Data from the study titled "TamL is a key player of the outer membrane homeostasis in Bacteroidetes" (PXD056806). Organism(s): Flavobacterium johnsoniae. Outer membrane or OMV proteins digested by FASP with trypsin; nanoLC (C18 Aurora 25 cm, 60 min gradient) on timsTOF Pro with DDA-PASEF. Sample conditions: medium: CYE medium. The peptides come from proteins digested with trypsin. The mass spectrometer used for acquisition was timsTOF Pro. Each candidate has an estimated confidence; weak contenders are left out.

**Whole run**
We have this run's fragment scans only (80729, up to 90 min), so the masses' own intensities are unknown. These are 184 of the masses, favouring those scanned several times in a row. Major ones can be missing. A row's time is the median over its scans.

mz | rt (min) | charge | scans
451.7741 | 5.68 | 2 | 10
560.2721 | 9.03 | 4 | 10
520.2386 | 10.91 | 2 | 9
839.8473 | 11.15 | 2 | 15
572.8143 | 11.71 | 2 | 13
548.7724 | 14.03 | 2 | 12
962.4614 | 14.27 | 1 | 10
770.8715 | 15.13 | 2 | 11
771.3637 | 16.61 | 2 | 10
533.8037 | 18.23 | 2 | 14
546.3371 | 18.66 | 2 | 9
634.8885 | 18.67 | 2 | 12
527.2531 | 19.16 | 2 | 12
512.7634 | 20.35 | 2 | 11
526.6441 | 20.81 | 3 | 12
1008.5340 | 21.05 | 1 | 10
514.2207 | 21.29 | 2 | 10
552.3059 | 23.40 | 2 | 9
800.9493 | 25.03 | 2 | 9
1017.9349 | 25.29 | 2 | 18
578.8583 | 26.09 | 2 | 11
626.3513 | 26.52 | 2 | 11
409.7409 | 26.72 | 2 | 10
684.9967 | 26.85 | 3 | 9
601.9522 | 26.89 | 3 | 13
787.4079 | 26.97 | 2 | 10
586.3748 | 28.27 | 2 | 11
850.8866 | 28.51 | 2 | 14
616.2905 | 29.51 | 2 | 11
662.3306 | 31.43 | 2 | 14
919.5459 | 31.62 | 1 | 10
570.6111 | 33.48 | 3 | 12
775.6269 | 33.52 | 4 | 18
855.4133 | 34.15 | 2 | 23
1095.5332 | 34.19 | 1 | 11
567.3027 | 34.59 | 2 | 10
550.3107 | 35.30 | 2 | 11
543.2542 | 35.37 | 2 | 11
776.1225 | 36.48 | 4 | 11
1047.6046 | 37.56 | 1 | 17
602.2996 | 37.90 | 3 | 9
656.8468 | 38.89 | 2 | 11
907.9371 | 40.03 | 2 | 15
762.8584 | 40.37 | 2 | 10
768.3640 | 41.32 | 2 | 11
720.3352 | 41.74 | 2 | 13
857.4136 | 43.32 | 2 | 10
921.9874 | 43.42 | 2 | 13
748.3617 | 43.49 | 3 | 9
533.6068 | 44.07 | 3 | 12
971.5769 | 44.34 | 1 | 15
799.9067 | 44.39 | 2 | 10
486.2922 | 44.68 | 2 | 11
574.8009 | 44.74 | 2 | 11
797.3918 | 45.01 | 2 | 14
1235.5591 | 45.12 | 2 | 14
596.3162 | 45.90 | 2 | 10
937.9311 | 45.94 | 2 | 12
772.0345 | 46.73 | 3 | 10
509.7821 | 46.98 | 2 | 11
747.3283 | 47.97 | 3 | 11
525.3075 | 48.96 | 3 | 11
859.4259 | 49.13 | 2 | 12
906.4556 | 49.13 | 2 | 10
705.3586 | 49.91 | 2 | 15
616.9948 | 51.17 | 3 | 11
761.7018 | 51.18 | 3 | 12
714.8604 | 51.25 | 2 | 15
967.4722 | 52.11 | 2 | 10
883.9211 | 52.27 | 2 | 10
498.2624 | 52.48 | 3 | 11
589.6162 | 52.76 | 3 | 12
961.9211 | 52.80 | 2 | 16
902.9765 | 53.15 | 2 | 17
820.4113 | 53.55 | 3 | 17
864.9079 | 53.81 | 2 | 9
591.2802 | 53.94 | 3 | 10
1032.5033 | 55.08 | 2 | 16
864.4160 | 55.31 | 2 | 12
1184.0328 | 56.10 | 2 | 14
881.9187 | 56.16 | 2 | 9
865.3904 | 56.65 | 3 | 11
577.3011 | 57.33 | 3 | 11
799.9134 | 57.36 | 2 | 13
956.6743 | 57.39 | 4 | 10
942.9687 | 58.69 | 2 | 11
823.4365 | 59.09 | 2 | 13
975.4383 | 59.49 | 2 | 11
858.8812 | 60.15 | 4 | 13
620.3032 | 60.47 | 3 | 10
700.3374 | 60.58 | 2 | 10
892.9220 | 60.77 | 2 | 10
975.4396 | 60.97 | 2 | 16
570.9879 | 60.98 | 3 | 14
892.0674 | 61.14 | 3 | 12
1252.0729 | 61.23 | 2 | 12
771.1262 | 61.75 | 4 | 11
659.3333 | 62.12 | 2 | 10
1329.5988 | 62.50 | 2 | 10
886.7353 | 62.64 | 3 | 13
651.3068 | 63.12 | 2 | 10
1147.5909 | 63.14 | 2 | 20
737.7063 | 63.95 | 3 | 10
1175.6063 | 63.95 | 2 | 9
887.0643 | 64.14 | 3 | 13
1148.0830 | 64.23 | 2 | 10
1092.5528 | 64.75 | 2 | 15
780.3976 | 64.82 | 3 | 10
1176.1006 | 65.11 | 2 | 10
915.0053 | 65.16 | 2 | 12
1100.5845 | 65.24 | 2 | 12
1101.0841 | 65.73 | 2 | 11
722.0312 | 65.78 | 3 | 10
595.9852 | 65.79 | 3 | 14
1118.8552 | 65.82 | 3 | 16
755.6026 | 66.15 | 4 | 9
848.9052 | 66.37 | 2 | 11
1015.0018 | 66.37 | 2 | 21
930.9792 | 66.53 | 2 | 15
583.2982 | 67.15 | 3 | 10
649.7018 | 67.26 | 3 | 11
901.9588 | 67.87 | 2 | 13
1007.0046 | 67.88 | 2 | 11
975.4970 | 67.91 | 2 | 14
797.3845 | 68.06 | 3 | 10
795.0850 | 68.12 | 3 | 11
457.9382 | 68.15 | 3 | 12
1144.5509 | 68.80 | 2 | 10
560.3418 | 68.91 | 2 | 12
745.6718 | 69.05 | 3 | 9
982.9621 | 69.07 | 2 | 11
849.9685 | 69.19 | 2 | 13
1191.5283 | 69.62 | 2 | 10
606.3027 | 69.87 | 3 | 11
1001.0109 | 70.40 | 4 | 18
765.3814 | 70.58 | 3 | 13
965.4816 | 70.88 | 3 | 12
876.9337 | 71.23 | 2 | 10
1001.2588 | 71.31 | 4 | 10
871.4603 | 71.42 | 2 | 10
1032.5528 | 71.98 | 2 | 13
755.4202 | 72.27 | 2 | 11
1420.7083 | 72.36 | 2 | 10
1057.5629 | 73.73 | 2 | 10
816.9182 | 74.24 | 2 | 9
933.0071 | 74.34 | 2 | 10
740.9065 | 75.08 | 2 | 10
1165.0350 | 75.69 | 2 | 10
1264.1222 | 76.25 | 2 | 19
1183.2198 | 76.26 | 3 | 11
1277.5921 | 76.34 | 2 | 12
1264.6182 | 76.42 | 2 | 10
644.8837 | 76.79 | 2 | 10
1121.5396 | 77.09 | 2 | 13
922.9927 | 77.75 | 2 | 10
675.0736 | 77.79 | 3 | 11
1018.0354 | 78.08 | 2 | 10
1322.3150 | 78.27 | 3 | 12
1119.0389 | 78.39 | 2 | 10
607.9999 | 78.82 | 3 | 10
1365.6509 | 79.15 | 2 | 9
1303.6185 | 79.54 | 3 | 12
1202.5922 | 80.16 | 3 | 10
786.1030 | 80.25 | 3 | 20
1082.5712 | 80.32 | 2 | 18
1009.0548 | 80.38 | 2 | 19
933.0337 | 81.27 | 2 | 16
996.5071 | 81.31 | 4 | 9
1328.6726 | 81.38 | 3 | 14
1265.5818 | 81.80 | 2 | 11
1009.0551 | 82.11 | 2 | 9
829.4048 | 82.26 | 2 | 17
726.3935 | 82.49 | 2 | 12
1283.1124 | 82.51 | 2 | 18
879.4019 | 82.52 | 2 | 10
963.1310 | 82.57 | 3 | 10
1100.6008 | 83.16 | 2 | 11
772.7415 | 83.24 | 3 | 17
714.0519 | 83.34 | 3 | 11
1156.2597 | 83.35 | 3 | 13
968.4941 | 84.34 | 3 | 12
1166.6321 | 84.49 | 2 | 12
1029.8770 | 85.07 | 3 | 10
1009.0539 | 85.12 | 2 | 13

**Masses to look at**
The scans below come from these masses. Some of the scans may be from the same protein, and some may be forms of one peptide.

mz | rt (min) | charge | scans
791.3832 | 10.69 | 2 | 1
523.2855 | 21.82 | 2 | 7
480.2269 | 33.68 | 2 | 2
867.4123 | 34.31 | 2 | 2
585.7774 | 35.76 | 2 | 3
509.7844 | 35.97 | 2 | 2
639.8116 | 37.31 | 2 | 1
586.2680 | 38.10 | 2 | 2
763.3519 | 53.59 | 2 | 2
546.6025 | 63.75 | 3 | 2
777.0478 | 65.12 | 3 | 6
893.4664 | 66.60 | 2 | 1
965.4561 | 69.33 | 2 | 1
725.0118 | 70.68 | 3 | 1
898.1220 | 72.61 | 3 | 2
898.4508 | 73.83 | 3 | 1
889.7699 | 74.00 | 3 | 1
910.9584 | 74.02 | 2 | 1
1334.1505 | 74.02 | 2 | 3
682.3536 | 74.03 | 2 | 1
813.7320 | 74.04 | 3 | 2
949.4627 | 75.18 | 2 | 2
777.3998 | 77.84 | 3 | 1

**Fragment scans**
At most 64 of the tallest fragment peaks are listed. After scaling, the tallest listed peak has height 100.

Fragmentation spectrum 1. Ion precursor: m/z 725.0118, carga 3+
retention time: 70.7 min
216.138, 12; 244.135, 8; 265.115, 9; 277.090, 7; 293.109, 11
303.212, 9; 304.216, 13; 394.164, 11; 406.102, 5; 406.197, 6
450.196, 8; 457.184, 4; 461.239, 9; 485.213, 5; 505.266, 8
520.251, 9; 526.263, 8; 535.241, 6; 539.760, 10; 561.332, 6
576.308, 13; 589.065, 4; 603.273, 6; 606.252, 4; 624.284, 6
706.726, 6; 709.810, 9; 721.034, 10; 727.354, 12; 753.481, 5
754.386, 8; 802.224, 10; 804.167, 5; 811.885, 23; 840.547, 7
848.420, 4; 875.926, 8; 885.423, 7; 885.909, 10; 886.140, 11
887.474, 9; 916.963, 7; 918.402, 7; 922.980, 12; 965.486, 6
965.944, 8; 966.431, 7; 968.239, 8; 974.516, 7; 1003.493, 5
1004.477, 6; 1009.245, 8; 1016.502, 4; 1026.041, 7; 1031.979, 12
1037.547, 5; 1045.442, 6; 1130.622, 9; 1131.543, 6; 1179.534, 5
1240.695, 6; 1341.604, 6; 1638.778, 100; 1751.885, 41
Fragment ions:
mz,ion
303.212,y2 +KR
505.266,y4 +SD
576.308,y5 +A
1341.604,y10
1638.778,y13 +PSI
965.944,y15++ +YE
406.197,b3 +IEY
535.241,b4 +E
244.135,y4-H2O++
461.239,int. PSIY
Rank 1: IEYEPSIYYQ(+0.98)YFASDKR
Reliability: 65%
Could also be: something else (confidence 35%)
From: Type IX secretion system membrane protein, PorP/SprF family (SAMN05444388_108157, A0A1M5RI41), if the peptide is right

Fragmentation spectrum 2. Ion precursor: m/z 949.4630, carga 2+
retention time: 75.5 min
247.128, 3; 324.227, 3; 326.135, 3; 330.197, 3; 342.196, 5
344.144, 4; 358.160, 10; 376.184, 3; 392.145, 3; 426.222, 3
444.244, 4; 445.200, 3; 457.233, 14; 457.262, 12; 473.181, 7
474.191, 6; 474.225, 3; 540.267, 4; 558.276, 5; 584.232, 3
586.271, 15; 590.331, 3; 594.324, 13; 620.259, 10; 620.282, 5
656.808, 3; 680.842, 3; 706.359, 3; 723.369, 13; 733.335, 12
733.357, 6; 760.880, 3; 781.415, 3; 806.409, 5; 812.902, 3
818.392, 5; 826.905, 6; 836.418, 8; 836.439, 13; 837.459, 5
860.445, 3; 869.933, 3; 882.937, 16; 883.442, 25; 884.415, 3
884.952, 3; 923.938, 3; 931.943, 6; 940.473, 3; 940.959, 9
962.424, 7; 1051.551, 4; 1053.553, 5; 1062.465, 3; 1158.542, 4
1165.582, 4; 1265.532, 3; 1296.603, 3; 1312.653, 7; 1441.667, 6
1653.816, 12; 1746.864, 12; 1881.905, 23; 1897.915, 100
Fragment ions:
mz,ion
247.128,y2 +LD
457.262,y4 +PI
594.324,y5 +H
723.369,y6 +E
836.439,y7 +I
1051.551,y9 +NT
1165.582,y10 +N
1312.653,y11 +F
342.196,b3 +IDI
457.233,b4 +D
586.271,b5 +E
733.335,b6 +F
1062.465,b9 +NNT
1441.667,b12 +IEH
882.937,b15++ +PIL
826.905,y14-NH3++
884.415,y15-NH3++
1158.542,b10-NH3
1746.864,b15-H2O
558.276,a5
940.473,precursor-H2O++
940.959,precursor-NH3++
1897.915,precursor
324.227,int. PIL
344.144,int. DID
358.160,int. IDE
392.145,int. DEF
883.442,b15++ isotope
Rank 1: IDIDEFNNTIEHPILD
Reliability: 99%
From: Type IX secretion system membrane protein, PorP/SprF family (SAMN05444388_108157, A0A1M5RI41)

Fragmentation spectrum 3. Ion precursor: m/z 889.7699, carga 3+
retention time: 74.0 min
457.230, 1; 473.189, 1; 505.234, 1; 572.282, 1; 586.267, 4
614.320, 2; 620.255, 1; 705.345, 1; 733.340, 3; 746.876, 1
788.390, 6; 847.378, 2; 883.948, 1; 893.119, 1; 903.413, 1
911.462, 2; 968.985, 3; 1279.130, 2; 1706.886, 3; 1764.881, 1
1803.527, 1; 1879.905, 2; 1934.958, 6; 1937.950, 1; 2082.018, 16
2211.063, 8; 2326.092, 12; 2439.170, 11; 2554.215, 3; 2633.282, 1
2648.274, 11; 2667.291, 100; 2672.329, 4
Relative to scan 2, the neutral mass is about 769.38 Da heavier. Shared peaks include that scan's b4, b5 and b6. Shifted by that mass: scan 2's y10 to 1934.958 (y17 here), y11 to 2082.018 (y18 here).
Fragment ions:
mz,ion
505.234,y4
788.390,y7 +PSV
903.413,y8 +D
746.876,y13++
1706.886,y15 +TI
1934.958,y17 +NN
2082.018,y18 +F
2211.063,y19 +E
2326.092,y20 +D
2439.170,y21 +I
2554.215,y22 +D
457.230,b4
586.267,b5 +E
733.340,b6 +F
847.378,b7 +N
1764.881,b15
1879.905,b16 +D
705.345,a6
2667.291,precursor
473.189,int. DIDE
Rank 1: IDIDEFNNTIEHPILDPSVTDNR
Reliability: 99%
From: Type IX secretion system membrane protein, PorP/SprF family (SAMN05444388_108157, A0A1M5RI41)

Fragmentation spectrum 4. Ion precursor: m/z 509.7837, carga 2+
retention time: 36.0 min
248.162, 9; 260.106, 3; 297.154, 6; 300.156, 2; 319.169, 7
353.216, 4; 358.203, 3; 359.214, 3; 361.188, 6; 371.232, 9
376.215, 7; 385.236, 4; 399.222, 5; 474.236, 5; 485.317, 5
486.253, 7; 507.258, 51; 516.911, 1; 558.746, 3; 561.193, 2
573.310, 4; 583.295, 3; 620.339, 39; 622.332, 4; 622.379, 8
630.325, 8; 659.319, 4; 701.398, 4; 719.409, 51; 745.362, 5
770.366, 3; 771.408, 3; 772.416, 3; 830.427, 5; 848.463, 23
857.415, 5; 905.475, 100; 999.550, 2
Fragment ions:
mz,ion
248.162,y2 +TK
376.215,y3 +Q
507.258,y4 +M
620.339,y5 +I
719.409,y6 +V
848.463,y7 +E
905.475,y8 +G
300.156,b3 +LGE
399.222,b4 +V
771.408,b7 +IMQ
358.203,y3-H2O
701.398,y6-H2O
260.106,int. MQ
474.236,int. IMQT
Rank 1: LGEVIMQTK
Reliability: 99%
From: Ribonucleoside-diphosphate reductase, alpha chain (Fjoh_4065, A5FCJ4)

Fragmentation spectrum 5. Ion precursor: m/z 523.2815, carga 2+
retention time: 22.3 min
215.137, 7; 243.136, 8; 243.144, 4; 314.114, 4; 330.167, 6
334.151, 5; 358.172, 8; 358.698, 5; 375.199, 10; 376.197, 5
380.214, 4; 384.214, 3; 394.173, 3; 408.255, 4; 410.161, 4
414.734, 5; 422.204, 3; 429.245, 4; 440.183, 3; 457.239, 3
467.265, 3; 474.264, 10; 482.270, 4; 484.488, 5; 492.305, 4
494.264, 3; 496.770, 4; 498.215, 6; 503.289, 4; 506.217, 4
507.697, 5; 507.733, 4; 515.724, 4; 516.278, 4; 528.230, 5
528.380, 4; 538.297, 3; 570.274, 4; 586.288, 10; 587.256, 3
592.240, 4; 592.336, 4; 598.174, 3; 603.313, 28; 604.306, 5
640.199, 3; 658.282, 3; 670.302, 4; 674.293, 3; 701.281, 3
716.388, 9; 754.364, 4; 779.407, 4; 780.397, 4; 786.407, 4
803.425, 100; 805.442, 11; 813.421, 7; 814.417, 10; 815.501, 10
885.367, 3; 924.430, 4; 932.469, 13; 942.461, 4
Fragment ions:
mz,ion
375.199,y3 +NNK
474.264,y4 +V
603.313,y5 +E
716.388,y6 +I
358.698,y6++
803.425,y7 +S
932.469,y8 +E
243.136,b2 +LE
330.167,b3 +S
243.144,y2-H2O
358.172,y3-NH3
457.239,y4-NH3
586.288,y5-NH3
786.407,y7-NH3
215.137,a2
Rank 1: LESIEVNNK
Reliability: 99%
From: Amino acid permease-associated region (Fjoh_2130, A5FI07)

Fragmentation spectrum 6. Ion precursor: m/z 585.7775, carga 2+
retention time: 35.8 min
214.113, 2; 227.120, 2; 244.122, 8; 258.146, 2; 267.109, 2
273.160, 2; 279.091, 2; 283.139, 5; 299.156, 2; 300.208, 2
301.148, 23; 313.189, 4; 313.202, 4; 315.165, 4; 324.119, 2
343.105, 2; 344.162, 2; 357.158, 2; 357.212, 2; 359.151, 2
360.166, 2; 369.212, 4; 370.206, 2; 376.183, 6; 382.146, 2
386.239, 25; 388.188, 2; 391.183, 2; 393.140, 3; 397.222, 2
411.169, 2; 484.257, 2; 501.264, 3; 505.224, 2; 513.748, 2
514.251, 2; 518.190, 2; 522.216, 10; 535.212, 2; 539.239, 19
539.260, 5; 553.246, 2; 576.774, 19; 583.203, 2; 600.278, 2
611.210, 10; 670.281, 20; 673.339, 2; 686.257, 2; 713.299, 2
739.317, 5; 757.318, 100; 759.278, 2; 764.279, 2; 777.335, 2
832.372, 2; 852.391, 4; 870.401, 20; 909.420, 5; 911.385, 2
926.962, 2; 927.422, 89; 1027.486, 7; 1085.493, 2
Fragment ions:
mz,ion
376.183,y3 +NDK
539.239,y4 +Y
670.281,y5 +M
757.318,y6 +S
870.401,y7 +I
927.422,y8 +G
513.748,y9++ +V
301.148,b4
501.264,b6 +IS
909.420,b9 +MYN
359.151,y3-NH3
522.216,y4-NH3
739.317,y6-H2O
852.391,y7-H2O
283.139,b4-H2O
576.774,precursor-H2O++
258.146,int. GIS
357.212,int. VGIS
393.140,int. YND
514.251,y9++ isotope
Rank 1: SGVGISMYNDK
Reliability: 99%
From: Type IX secretion system membrane protein, PorP/SprF family (SAMN05444388_108157, A0A1M5RI41)

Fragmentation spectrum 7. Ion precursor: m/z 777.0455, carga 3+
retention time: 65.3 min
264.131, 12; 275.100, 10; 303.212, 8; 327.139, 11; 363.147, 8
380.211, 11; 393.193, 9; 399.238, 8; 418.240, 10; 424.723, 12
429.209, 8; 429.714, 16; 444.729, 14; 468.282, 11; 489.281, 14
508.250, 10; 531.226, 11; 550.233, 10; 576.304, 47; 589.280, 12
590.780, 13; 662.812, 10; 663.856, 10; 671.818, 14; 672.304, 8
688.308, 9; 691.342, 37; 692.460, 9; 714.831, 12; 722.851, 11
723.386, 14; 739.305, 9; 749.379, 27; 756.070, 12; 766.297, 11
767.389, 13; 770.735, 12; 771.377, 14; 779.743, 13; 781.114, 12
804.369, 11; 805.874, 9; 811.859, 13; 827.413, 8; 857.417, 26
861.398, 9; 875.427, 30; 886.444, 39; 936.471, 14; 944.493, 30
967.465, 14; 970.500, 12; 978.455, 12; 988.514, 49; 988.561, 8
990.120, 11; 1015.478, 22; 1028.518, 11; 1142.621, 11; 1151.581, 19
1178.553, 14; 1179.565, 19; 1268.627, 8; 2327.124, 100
Fragment ions:
mz,ion
303.212,y2 +KR
418.240,y3 +D
576.304,y5 +AS
723.386,y6 +F
886.444,y7 +Y
1015.478,y8 +Q(+0.98)
508.250,y8++
1178.553,y9 +Y
771.377,y12++ +SIY
399.238,b3 +RIE
691.342,b5 +YE
875.427,b7 +PS
988.514,b8 +I
1151.581,b9 +Y
857.417,b7-H2O
429.209,b7-H2O++
970.500,b8-H2O
1179.565,y9 isotope
Rank 1: RIEYEPSIYYQ(+0.98)YFASDKR
Reliability: 98%
From: Type IX secretion system membrane protein, PorP/SprF family (SAMN05444388_108157, A0A1M5RI41)

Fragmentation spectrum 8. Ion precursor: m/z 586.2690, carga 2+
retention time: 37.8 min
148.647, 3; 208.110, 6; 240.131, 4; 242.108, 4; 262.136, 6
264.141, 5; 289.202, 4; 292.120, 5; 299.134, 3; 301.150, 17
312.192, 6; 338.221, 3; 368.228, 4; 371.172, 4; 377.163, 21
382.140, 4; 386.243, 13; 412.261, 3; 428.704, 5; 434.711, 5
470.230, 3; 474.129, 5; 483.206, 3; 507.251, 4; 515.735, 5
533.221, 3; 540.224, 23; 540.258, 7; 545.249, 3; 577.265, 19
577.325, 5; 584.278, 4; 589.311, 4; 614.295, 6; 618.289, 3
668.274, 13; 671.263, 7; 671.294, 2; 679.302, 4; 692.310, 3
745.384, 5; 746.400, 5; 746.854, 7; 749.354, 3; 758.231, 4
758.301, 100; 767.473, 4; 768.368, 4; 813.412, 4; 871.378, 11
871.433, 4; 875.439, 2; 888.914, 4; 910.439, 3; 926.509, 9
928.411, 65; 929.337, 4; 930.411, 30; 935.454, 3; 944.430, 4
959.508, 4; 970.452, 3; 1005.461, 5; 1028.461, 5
Relative to scan 6, this peptide measures about 0.98 Da heavier. Recurring here: scan 6's b4. Shifted by that mass: that scan's y3 to 377.163, y4 to 540.224, y5 to 671.263, y6 to 758.301, y7 to 871.378.
Fragment ions:
mz,ion
262.136,y2 +DK
377.163,y3 +N(+0.98)
540.224,y4 +Y
671.263,y5 +M
758.301,y6 +S
871.378,y7 +I
928.411,y8 +G
301.150,b4
614.295,b7-H2O
577.265,precursor-H2O++
382.140,int. SMY
Rank 1: SGVGISMYN(+0.98)DK
Reliability: 99%
From: Type IX secretion system membrane protein, PorP/SprF family (SAMN05444388_108157, A0A1M5RI41)

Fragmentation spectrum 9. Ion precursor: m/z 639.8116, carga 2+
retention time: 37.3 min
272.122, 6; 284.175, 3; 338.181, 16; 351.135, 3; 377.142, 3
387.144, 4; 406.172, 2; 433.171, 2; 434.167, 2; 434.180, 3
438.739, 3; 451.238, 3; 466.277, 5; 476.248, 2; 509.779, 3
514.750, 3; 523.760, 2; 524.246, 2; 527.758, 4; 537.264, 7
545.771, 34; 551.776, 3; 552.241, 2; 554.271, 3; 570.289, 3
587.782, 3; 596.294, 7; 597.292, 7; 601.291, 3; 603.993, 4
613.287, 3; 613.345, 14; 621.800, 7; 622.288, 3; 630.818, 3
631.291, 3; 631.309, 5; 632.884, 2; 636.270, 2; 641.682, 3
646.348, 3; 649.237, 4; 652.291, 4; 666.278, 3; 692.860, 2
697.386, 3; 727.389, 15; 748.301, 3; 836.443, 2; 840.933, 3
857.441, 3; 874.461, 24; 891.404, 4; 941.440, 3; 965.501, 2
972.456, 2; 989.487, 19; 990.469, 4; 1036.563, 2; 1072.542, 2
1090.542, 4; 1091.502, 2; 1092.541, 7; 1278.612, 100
Fragment ions:
mz,ion
338.181,y2 +YR
466.277,y3 +K
613.345,y4 +F
727.389,y5 +N
874.461,y6 +F
989.487,y7 +D
1090.542,y8 +T
545.771,y8++
596.294,y9++ +T
666.278,b6
941.440,b8 +FK
857.441,y6-NH3
972.456,y7-NH3
537.264,y8-NH3++
587.782,y9-NH3++
272.122,b3-H2O
631.291,precursor-NH3++
1278.612,precursor
Rank 1: STTDFNFKYR
Reliability: 99%
From: Type IX secretion system membrane protein, PorP/SprF family (SAMN05444388_108157, A0A1M5RI41)

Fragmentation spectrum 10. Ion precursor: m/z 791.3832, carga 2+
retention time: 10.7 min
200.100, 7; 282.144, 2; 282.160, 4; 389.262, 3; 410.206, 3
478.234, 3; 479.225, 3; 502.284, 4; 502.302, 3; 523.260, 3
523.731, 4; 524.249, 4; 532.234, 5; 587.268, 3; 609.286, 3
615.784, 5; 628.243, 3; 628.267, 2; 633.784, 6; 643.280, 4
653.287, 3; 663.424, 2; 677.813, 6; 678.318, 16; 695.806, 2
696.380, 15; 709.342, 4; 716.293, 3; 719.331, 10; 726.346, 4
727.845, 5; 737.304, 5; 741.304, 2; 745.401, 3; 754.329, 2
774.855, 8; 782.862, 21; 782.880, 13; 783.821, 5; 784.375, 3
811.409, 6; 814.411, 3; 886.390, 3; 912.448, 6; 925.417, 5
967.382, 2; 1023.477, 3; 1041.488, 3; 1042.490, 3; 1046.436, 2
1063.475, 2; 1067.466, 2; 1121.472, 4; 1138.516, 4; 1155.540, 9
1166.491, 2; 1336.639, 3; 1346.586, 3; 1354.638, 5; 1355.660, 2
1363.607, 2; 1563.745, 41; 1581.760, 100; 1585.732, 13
Fragment ions:
mz,ion
502.302,y5
696.380,y7 +GH
811.409,y8 +D
912.448,y9 +T
1041.488,y10 +E
1155.540,y11 +N
1354.638,y13 +AQ
677.813,y13++
886.390,b8
1023.477,y10-H2O
1138.516,y11-NH3
633.784,y12-NH3++
1336.639,y13-H2O
282.144,b3-NH3
410.206,b4-NH3
523.260,b5-H2O
524.249,b5-NH3
653.287,b6-NH3
754.329,b7-NH3
925.417,b9-H2O
532.234,b10-NH3++
782.862,precursor-NH3++
1581.760,precursor
1042.490,y10 isotope
Rank 1: QVAQNETDGHNALGK
Reliability: 99%
From: Amino acid permease-associated region (Fjoh_2130, A5FI07)

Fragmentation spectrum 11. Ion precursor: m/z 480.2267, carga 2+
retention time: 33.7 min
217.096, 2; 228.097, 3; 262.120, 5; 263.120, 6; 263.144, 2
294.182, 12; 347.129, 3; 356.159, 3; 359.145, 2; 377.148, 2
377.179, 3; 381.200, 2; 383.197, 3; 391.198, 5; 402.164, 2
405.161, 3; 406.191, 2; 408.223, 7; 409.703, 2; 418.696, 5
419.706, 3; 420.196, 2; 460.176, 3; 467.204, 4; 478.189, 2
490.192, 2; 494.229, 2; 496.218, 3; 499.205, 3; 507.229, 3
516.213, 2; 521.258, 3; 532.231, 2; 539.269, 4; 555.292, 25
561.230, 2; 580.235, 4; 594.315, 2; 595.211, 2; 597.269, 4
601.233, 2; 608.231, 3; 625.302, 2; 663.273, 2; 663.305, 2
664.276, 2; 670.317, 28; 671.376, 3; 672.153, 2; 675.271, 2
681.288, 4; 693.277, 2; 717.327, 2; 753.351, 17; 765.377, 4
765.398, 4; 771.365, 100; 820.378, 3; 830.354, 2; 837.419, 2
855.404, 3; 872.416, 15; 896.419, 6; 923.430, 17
Relative to scan 9, this peptide measures about 319.17 Da lighter. Shifted by that mass: that scan's y4 to 294.182 (y2 here), y5 to 408.223 (y3 here), y6 to 555.292 (y4 here), y7 to 670.317 (y5 here), y8 to 771.365 (y6 here).
Fragment ions:
mz,ion
294.182,y2 +FK
408.223,y3 +N
555.292,y4 +F
670.317,y5 +D
771.365,y6 +T
872.416,y7 +T
405.161,b4
391.198,y3-NH3
753.351,y6-H2O
377.179,y6-H2O++
262.120,int. FN
478.189,int. TDFN
Rank 1: STTDFNFK
Reliability: 99%
From: Type IX secretion system membrane protein, PorP/SprF family (SAMN05444388_108157, A0A1M5RI41)

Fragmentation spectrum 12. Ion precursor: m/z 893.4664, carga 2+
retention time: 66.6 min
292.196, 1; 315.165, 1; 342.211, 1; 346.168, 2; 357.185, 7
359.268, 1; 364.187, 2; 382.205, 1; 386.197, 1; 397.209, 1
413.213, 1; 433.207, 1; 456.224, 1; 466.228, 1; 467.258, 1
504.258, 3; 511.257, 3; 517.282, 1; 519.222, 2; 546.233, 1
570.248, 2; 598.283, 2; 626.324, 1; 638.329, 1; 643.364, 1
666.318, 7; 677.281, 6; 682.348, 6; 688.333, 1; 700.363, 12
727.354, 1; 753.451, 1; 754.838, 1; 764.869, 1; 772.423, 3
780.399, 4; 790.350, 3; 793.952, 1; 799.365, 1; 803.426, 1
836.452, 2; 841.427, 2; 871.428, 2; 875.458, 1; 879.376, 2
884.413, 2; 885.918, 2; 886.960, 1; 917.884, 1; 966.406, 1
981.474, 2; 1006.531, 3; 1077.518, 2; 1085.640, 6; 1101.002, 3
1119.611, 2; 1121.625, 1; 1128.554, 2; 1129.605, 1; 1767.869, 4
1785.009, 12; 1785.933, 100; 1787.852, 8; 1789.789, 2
Fragment ions:
mz,ion
359.268,y3 +VLK
772.423,y7
1006.531,y9 +SF
1119.611,y10 +I
836.452,y14++
357.185,b3 +NKN
504.258,b4 +F
780.399,b6 +YI
1128.554,b9 +SFN
1785.933,precursor
Rank 1: NKNFYISFNANNVLK
Reliability: 45%
Could also be: NKNFYLSFNANNVLK (confidence 45%)
From: Type IX secretion system membrane protein, PorP/SprF family (SAMN05444388_108157, A0A1M5RI41)

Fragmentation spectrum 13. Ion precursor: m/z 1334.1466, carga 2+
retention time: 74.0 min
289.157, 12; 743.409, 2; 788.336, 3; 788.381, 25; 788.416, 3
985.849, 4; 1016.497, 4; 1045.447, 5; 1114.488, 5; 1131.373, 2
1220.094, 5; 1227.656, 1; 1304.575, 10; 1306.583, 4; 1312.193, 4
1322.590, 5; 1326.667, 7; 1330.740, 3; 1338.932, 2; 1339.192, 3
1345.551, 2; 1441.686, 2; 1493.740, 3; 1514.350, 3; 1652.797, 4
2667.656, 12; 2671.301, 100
Fragment ions:
mz,ion
289.157,y2 +NR
788.381,y7
1016.497,y9 +LD
1220.094,y21++
1304.575,b11
1441.686,b12 +H
1045.447,b9-NH3
Rank 1: IDIDEFNNTIEHPILDPSVTDNR
Reliability: 90%
From: Type IX secretion system membrane protein, PorP/SprF family (SAMN05444388_108157, A0A1M5RI41)

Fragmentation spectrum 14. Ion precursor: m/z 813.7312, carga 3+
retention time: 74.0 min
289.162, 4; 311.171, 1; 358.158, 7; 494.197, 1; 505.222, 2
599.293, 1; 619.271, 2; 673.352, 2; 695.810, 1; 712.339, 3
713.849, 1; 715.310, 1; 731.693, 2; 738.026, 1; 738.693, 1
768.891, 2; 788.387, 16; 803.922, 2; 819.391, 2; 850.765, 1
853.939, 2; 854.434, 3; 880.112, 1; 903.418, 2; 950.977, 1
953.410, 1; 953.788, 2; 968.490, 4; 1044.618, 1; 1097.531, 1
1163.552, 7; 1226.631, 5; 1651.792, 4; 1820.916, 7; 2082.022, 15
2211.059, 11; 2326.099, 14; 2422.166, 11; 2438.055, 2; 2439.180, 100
Relative to scan 3, this peptide measures about 228.12 Da lighter. Shared peaks include scan 3's y7, y8, y18, y19 and y20. Shifted by that mass: that scan's b5 to 358.158 (b3 here), b6 to 505.222 (b4 here), b7 to 619.271 (b5 here), b16 to 1651.792 (b14 here).
Fragment ions:
mz,ion
289.162,y2 +NR
788.387,y7
903.418,y8 +D
1226.631,y11 +PIL
853.939,y15++
1820.916,y16 +N
2082.022,y18 +FN
2211.059,y19 +E
2326.099,y20 +D
1163.552,y20++
358.158,b3 +IDE
505.222,b4 +F
619.271,b5 +N
712.339,b12++
768.891,b13++ +L
1651.792,b14 +D
673.352,y12-H2O++
1097.531,y19-NH3++
715.310,b6-H2O
2439.180,precursor
854.434,y15++ isotope
Rank 1: IDEFNNTIEHPILDPSVTDNR
Reliability: 99%
From: Type IX secretion system membrane protein, PorP/SprF family (SAMN05444388_108157, A0A1M5RI41)

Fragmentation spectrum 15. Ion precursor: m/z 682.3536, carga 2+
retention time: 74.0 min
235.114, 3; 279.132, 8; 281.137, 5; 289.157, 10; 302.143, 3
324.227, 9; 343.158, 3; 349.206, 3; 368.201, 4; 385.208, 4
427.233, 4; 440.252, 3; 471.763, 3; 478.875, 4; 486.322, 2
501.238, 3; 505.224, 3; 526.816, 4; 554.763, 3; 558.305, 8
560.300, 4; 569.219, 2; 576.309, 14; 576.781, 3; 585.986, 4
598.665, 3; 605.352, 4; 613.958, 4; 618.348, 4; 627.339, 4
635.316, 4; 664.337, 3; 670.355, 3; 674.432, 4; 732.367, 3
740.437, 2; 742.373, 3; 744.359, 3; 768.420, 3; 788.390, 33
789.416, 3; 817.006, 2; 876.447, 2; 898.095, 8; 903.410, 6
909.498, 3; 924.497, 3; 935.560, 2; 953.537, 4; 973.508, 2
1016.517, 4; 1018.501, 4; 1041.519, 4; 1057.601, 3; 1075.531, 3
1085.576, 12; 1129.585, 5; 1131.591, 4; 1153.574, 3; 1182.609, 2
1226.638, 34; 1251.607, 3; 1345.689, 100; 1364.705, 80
Compared with scan 14, the neutral mass is about 1075.48 Da lighter. Recurring here: scan 14's y2, y7, y8 and y11. Shifted by that mass: that scan's b14 to 576.309 (b5 here).
Fragment ions:
mz,ion
289.157,y2 +NR
505.224,y4 +TD
788.390,y7 +PSV
903.410,y8 +D
1016.517,y9 +L
1129.585,y10 +I
1226.638,y11 +P
235.114,b2 +HP
576.309,b5 +ILD
1075.531,b10
558.305,b5-H2O
742.373,b7-H2O
471.763,b9-H2O++
324.227,int. PIL
385.208,int. PSVT
Rank 1: HPILDPSVTDNR
Reliability: 99%
From: Type IX secretion system membrane protein, PorP/SprF family (SAMN05444388_108157, A0A1M5RI41)

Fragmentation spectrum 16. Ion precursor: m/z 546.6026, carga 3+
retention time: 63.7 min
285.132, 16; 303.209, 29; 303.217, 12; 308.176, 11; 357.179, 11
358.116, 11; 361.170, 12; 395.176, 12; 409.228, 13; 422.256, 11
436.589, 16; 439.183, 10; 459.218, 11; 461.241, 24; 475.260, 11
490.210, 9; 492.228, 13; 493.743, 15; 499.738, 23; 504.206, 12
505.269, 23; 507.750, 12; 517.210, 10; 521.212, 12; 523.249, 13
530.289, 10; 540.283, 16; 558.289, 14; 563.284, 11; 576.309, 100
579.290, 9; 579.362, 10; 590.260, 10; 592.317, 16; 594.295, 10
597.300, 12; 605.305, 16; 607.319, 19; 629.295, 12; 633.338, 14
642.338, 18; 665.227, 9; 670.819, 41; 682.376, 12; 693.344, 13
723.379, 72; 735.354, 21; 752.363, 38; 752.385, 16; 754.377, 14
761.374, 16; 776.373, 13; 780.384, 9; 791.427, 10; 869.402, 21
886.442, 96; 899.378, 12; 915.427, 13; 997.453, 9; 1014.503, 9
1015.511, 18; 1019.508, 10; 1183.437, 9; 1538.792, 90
Relative to scan 7, the neutral mass is about 691.33 Da lighter. The peaks in common include scan 7's y2, y5, y6 and y7.
Fragment ions:
mz,ion
303.217,y2 +KR
505.269,y4 +SD
576.309,y5 +A
723.379,y6 +F
886.442,y7 +Y
1014.503,y8 +Q
507.750,y8++
670.819,y10++ +YY
461.241,b4
752.363,b6 +YQ
915.427,b7 +Y
Rank 1: PSIYYQYFASDKR
Reliability: 99%
From: Type IX secretion system membrane protein, PorP/SprF family (SAMN05444388_108157, A0A1M5RI41)

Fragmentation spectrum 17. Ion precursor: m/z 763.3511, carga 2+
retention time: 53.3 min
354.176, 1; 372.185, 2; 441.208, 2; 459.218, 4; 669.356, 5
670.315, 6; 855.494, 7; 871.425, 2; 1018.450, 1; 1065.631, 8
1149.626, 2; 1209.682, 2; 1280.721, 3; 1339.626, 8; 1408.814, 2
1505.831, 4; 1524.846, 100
Fragment ions:
mz,ion
871.425,y7
1339.626,y11
670.315,y11++
1018.450,b9
Rank 1: DAPQN(+0.98)QSLYADFR
Reliability: 25%
Could also be: DAPQ(+0.98)NQSLYADFR (confidence 25%); DAPQNQ(+0.98)SLYADFR (confidence 15%); something else (confidence 35%)
From: Type IX secretion system membrane protein, PorP/SprF family (SAMN05444388_108157, A0A1M5RI41), if the peptide is right

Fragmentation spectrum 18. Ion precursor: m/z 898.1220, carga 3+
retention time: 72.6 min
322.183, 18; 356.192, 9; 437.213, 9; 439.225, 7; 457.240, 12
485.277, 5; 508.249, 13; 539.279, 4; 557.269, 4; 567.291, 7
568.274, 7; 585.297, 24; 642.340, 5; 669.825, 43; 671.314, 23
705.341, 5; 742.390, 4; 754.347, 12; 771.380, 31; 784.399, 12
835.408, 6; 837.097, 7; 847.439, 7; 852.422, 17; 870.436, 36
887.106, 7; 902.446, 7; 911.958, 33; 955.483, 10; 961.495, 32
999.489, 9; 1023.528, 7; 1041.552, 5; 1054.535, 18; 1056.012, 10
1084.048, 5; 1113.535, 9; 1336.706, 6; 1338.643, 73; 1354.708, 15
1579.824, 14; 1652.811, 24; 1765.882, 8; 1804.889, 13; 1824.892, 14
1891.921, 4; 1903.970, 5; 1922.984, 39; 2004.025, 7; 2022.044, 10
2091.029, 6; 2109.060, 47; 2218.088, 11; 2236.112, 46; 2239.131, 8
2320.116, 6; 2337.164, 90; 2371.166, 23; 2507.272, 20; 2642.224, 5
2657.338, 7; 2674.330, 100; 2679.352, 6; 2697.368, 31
Fragment ions:
mz,ion
322.183,y2 +FR
437.213,y3 +D
508.249,y4 +A
671.314,y5 +Y
784.399,y6 +L
999.489,y8 +QS
1113.535,y9 +N
557.269,y9++
1338.643,y11 +PQ
669.825,y11++
705.341,y12++ +A
1652.811,y14 +KD
1765.882,y15 +I
911.958,y16++ +G
961.495,y17++ +V
1054.535,y18++ +W
2236.112,y19 +Q
2337.164,y20 +T
2507.272,y22 +GL
356.192,b4
457.240,b5 +T
585.297,b6 +Q
771.380,b7 +W
870.436,b8 +V
642.340,b12++
1354.708,b13 +A
1579.824,b15 +PQ
847.439,b16++ +N
2022.044,b19 +QSL
2371.166,b22 +YAD
1903.970,y17-H2O
2091.029,y18-NH3
2218.088,y19-H2O
2320.116,y20-NH3
439.225,b5-H2O
567.291,b6-H2O
568.274,b6-NH3
754.347,b7-NH3
1023.528,b10-NH3
1336.706,b13-H2O
1804.889,b17-NH3
1891.921,b18-NH3
2004.025,b19-H2O
1084.048,b20-H2O++
2239.131,b21-NH3
Rank 1: ANGLTQWVGIKDAPQNQSLYADFR
Reliability: 99%
From: Type IX secretion system membrane protein, PorP/SprF family (SAMN05444388_108157, A0A1M5RI41)

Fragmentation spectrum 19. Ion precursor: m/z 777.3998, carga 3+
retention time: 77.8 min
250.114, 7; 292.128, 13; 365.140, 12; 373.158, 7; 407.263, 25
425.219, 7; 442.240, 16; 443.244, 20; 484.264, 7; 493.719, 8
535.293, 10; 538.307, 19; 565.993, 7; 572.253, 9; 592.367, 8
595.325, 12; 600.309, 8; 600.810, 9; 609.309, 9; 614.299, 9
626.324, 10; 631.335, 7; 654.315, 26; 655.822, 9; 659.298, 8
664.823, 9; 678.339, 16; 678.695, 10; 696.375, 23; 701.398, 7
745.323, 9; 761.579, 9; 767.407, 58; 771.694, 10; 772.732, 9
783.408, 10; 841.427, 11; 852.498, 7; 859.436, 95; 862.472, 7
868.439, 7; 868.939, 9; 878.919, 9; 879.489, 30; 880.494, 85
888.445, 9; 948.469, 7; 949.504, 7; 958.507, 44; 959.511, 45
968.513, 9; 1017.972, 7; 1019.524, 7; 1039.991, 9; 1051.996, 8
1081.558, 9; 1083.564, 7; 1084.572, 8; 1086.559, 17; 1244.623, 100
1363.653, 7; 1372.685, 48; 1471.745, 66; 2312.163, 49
Fragment ions:
mz,ion
407.263,y3 +IFK
538.307,y4 +M
595.325,y5 +G
696.375,y6 +T
859.436,y7 +Y
958.507,y8 +V
1086.559,y9 +Q
1363.653,y11 +NY
442.240,b4
654.315,b6 +PD
767.407,b7 +L
880.494,b8 +L
484.264,b9++ +S
1081.558,b10 +N
1244.623,b11 +Y
1372.685,b12 +Q
1471.745,b13 +V
868.439,b15++ +YT
841.427,y7-H2O
425.219,b4-NH3
862.472,b8-H2O
949.504,b9-H2O
614.299,b11-NH3++
678.339,b12-NH3++
888.445,b16-NH3++
626.324,a6
852.498,a8
292.128,int. YQ
868.939,b15++ isotope
959.511,y8 isotope
Rank 1: RGVEPDLLSNYQVYTGMIFK
Reliability: 99%
From: Type IX secretion system membrane protein, PorP/SprF family (SAMN05444388_108157, A0A1M5RI41)

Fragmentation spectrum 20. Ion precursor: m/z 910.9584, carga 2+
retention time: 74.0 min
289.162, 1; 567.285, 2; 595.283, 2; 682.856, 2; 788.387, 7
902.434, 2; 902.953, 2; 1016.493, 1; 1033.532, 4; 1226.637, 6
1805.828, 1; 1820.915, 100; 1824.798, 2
Compared with scan 15, this peptide measures about 457.21 Da heavier. Shared peaks include that scan's y2, y7 and y11. Moved by the same mass: that scan's b5 to 1033.532 (b9 here).
Fragment ions:
mz,ion
289.162,y2 +NR
788.387,y7
1016.493,y9 +LD
1226.637,y11 +PI
595.283,b5
1033.532,b9
567.285,a5
1820.915,precursor
Rank 1: NTIEHPILDPSVTDNR
Reliability: 90%
From: Type IX secretion system membrane protein, PorP/SprF family (SAMN05444388_108157, A0A1M5RI41)

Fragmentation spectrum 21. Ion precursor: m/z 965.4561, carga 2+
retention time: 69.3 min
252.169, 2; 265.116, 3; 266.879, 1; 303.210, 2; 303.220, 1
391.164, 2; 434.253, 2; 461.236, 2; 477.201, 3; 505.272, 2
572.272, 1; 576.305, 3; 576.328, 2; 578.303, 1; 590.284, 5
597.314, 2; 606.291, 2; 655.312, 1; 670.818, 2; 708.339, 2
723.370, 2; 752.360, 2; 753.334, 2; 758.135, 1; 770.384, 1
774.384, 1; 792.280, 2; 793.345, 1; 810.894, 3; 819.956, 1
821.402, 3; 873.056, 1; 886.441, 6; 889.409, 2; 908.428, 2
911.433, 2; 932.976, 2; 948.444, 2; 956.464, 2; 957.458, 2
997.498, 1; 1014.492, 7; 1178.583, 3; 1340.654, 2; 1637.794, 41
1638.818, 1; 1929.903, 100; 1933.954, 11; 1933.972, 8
Compared with scan 16, the neutral mass is about 292.11 Da heavier. Recurring here: that scan's y2, y4, y5, y6, y7, y8 and y10++.
Fragment ions:
mz,ion
303.210,y2 +KR
505.272,y4 +SD
576.305,y5 +A
723.370,y6 +F
886.441,y7 +Y
1014.492,y8 +Q
670.818,y10++ +YY
1637.794,y13 +PSI
477.201,b4
590.284,b5 +I
753.334,b6 +Y
810.894,y13-NH3++
572.272,b5-H2O
265.116,a2
956.464,precursor-H2O++
1929.903,precursor
461.236,int. PSIY
752.360,int. PSIYYQ
Rank 1: YEPSIYYQYFASDKR
Reliability: 99%
From: Type IX secretion system membrane protein, PorP/SprF family (SAMN05444388_108157, A0A1M5RI41)

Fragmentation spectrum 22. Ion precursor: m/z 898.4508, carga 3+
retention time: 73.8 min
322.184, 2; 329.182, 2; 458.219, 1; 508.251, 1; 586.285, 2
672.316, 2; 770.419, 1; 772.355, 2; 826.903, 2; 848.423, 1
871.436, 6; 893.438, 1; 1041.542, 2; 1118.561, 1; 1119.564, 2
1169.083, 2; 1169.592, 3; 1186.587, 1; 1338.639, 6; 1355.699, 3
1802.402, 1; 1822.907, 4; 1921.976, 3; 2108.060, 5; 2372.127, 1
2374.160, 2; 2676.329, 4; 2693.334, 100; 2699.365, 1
Relative to scan 18, this peptide measures about 0.99 Da heavier. The peaks in common include scan 18's y2, y4 and y11. Moved by the same mass: that scan's b5 to 458.219, b6 to 586.285, b7 to 772.355, b8 to 871.436, b13 to 1355.699.
Fragment ions:
mz,ion
322.184,y2 +FR
508.251,y4 +AD
1338.639,y11
826.903,y14++ +KDA
1921.976,y17 +VGI
2108.060,y18 +W
1118.561,y19++ +Q
1169.083,y20++ +T
458.219,b5
586.285,b6 +Q
772.355,b7 +W
871.436,b8 +V
1041.542,b10 +GI
1355.699,b13 +KDA
1822.907,b17
2372.127,b22
1186.587,b22++
2693.334,precursor
329.182,int. QSL
1169.592,y20++ isotope
Rank 1: AN(+0.98)GLTQWVGIKDAPQNQSLYADFR
Reliability: 85%
Could also be: something else (confidence 15%)
From: Type IX secretion system membrane protein, PorP/SprF family (SAMN05444388_108157, A0A1M5RI41)

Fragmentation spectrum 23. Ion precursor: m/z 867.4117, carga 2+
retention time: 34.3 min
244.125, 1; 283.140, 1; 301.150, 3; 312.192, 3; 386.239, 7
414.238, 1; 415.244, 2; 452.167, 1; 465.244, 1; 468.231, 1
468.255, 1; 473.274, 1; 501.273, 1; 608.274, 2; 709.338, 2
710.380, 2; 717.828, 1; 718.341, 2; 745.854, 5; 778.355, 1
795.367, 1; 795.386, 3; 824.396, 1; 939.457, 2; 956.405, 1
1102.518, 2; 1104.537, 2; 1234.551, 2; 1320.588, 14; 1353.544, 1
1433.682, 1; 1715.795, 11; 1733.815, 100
Relative to scan 6, this peptide measures about 563.27 Da heavier. Recurring here: scan 6's b4 and b6. Moved by the same mass, divided by the ion's charge: scan 6's y3 to 939.457 (y8 here), y4 to 1102.518 (y9 here), y6 to 1320.588 (y11 here), y7 to 1433.682 (y12 here), y9++ to 795.386 (y14++ here).
Fragment ions:
mz,ion
468.255,y4
710.380,y6 +KN
939.457,y8 +ND
1102.518,y9 +Y
1320.588,y11 +SM
1433.682,y12 +I
745.854,y13++ +G
795.386,y14++ +V
244.125,b3 +SGV
301.150,b4 +G
414.238,b5 +I
501.273,b6 +S
795.367,b8 +MY
608.274,y10-H2O++
283.140,b4-H2O
386.239,a5
473.274,a6
1733.815,precursor
Rank 1: SGVGISMYNDKNGYTK
Reliability: 99%
From: Type IX secretion system membrane protein, PorP/SprF family (SAMN05444388_108157, A0A1M5RI41)

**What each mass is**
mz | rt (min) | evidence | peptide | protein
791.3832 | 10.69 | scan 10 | QVAQNETDGHNALGK | Amino acid permease-associated region (A5FI07)
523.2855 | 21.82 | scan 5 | LESIEVNNK | Amino acid permease-associated region (A5FI07)
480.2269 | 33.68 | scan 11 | STTDFNFK | Type IX secretion system membrane protein, PorP/SprF family (A0A1M5RI41)
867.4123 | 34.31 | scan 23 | SGVGISMYNDKNGYTK | Type IX secretion system membrane protein, PorP/SprF family (A0A1M5RI41)
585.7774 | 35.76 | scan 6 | SGVGISMYNDK | Type IX secretion system membrane protein, PorP/SprF family (A0A1M5RI41)
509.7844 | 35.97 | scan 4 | LGEVIMQTK | Ribonucleoside-diphosphate reductase, alpha chain (A5FCJ4)
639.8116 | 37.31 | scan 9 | STTDFNFKYR | Type IX secretion system membrane protein, PorP/SprF family (A0A1M5RI41)
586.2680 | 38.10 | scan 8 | SGVGISMYN(+0.98)DK | Type IX secretion system membrane protein, PorP/SprF family (A0A1M5RI41)
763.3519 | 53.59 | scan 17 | DAPQN(+0.98)QSLYADFR (only a guess) | Type IX secretion system membrane protein, PorP/SprF family (A0A1M5RI41), if the peptide is right
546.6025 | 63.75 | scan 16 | PSIYYQYFASDKR | Type IX secretion system membrane protein, PorP/SprF family (A0A1M5RI41)
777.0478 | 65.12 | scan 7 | RIEYEPSIYYQ(+0.98)YFASDKR | Type IX secretion system membrane protein, PorP/SprF family (A0A1M5RI41)
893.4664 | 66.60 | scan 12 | NKNFYISFNANNVLK (I or L uncertain) | Type IX secretion system membrane protein, PorP/SprF family (A0A1M5RI41)
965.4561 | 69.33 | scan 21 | YEPSIYYQYFASDKR | Type IX secretion system membrane protein, PorP/SprF family (A0A1M5RI41)
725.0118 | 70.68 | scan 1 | IEYEPSIYYQ(+0.98)YFASDKR (uncertain) | Type IX secretion system membrane protein, PorP/SprF family (A0A1M5RI41), if the peptide is right
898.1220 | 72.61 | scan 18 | ANGLTQWVGIKDAPQNQSLYADFR | Type IX secretion system membrane protein, PorP/SprF family (A0A1M5RI41)
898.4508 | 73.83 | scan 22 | AN(+0.98)GLTQWVGIKDAPQNQSLYADFR | Type IX secretion system membrane protein, PorP/SprF family (A0A1M5RI41)
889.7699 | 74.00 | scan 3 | IDIDEFNNTIEHPILDPSVTDNR | Type IX secretion system membrane protein, PorP/SprF family (A0A1M5RI41)
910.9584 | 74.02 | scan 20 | NTIEHPILDPSVTDNR | Type IX secretion system membrane protein, PorP/SprF family (A0A1M5RI41)
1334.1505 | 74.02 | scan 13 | IDIDEFNNTIEHPILDPSVTDNR | Type IX secretion system membrane protein, PorP/SprF family (A0A1M5RI41)
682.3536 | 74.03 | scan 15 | HPILDPSVTDNR | Type IX secretion system membrane protein, PorP/SprF family (A0A1M5RI41)
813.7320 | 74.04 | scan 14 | IDEFNNTIEHPILDPSVTDNR | Type IX secretion system membrane protein, PorP/SprF family (A0A1M5RI41)
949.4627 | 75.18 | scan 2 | IDIDEFNNTIEHPILD | Type IX secretion system membrane protein, PorP/SprF family (A0A1M5RI41)
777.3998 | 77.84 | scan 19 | RGVEPDLLSNYQVYTGMIFK | Type IX secretion system membrane protein, PorP/SprF family (A0A1M5RI41)

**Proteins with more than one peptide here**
- Scans 2, 3, 6, 7, 8, 9, 11, 12, 13, 14, 15, 16, 18, 19, 20, 21, 22 and 23: 15 peptides of Type IX secretion system membrane protein, PorP/SprF family (SAMN05444388_108157, A0A1M5RI41). These scans cover residues 80-103, 108-123, 158-180, 195-209, 216-235 and 241-268 of its 352 residues. Scans 1 and 17 may belong here too.
- Scans 5 and 10: 2 peptides of Amino acid permease-associated region (Fjoh_2130, A5FI07). These scans cover residues 18-32 and 515-523 of its 643 residues.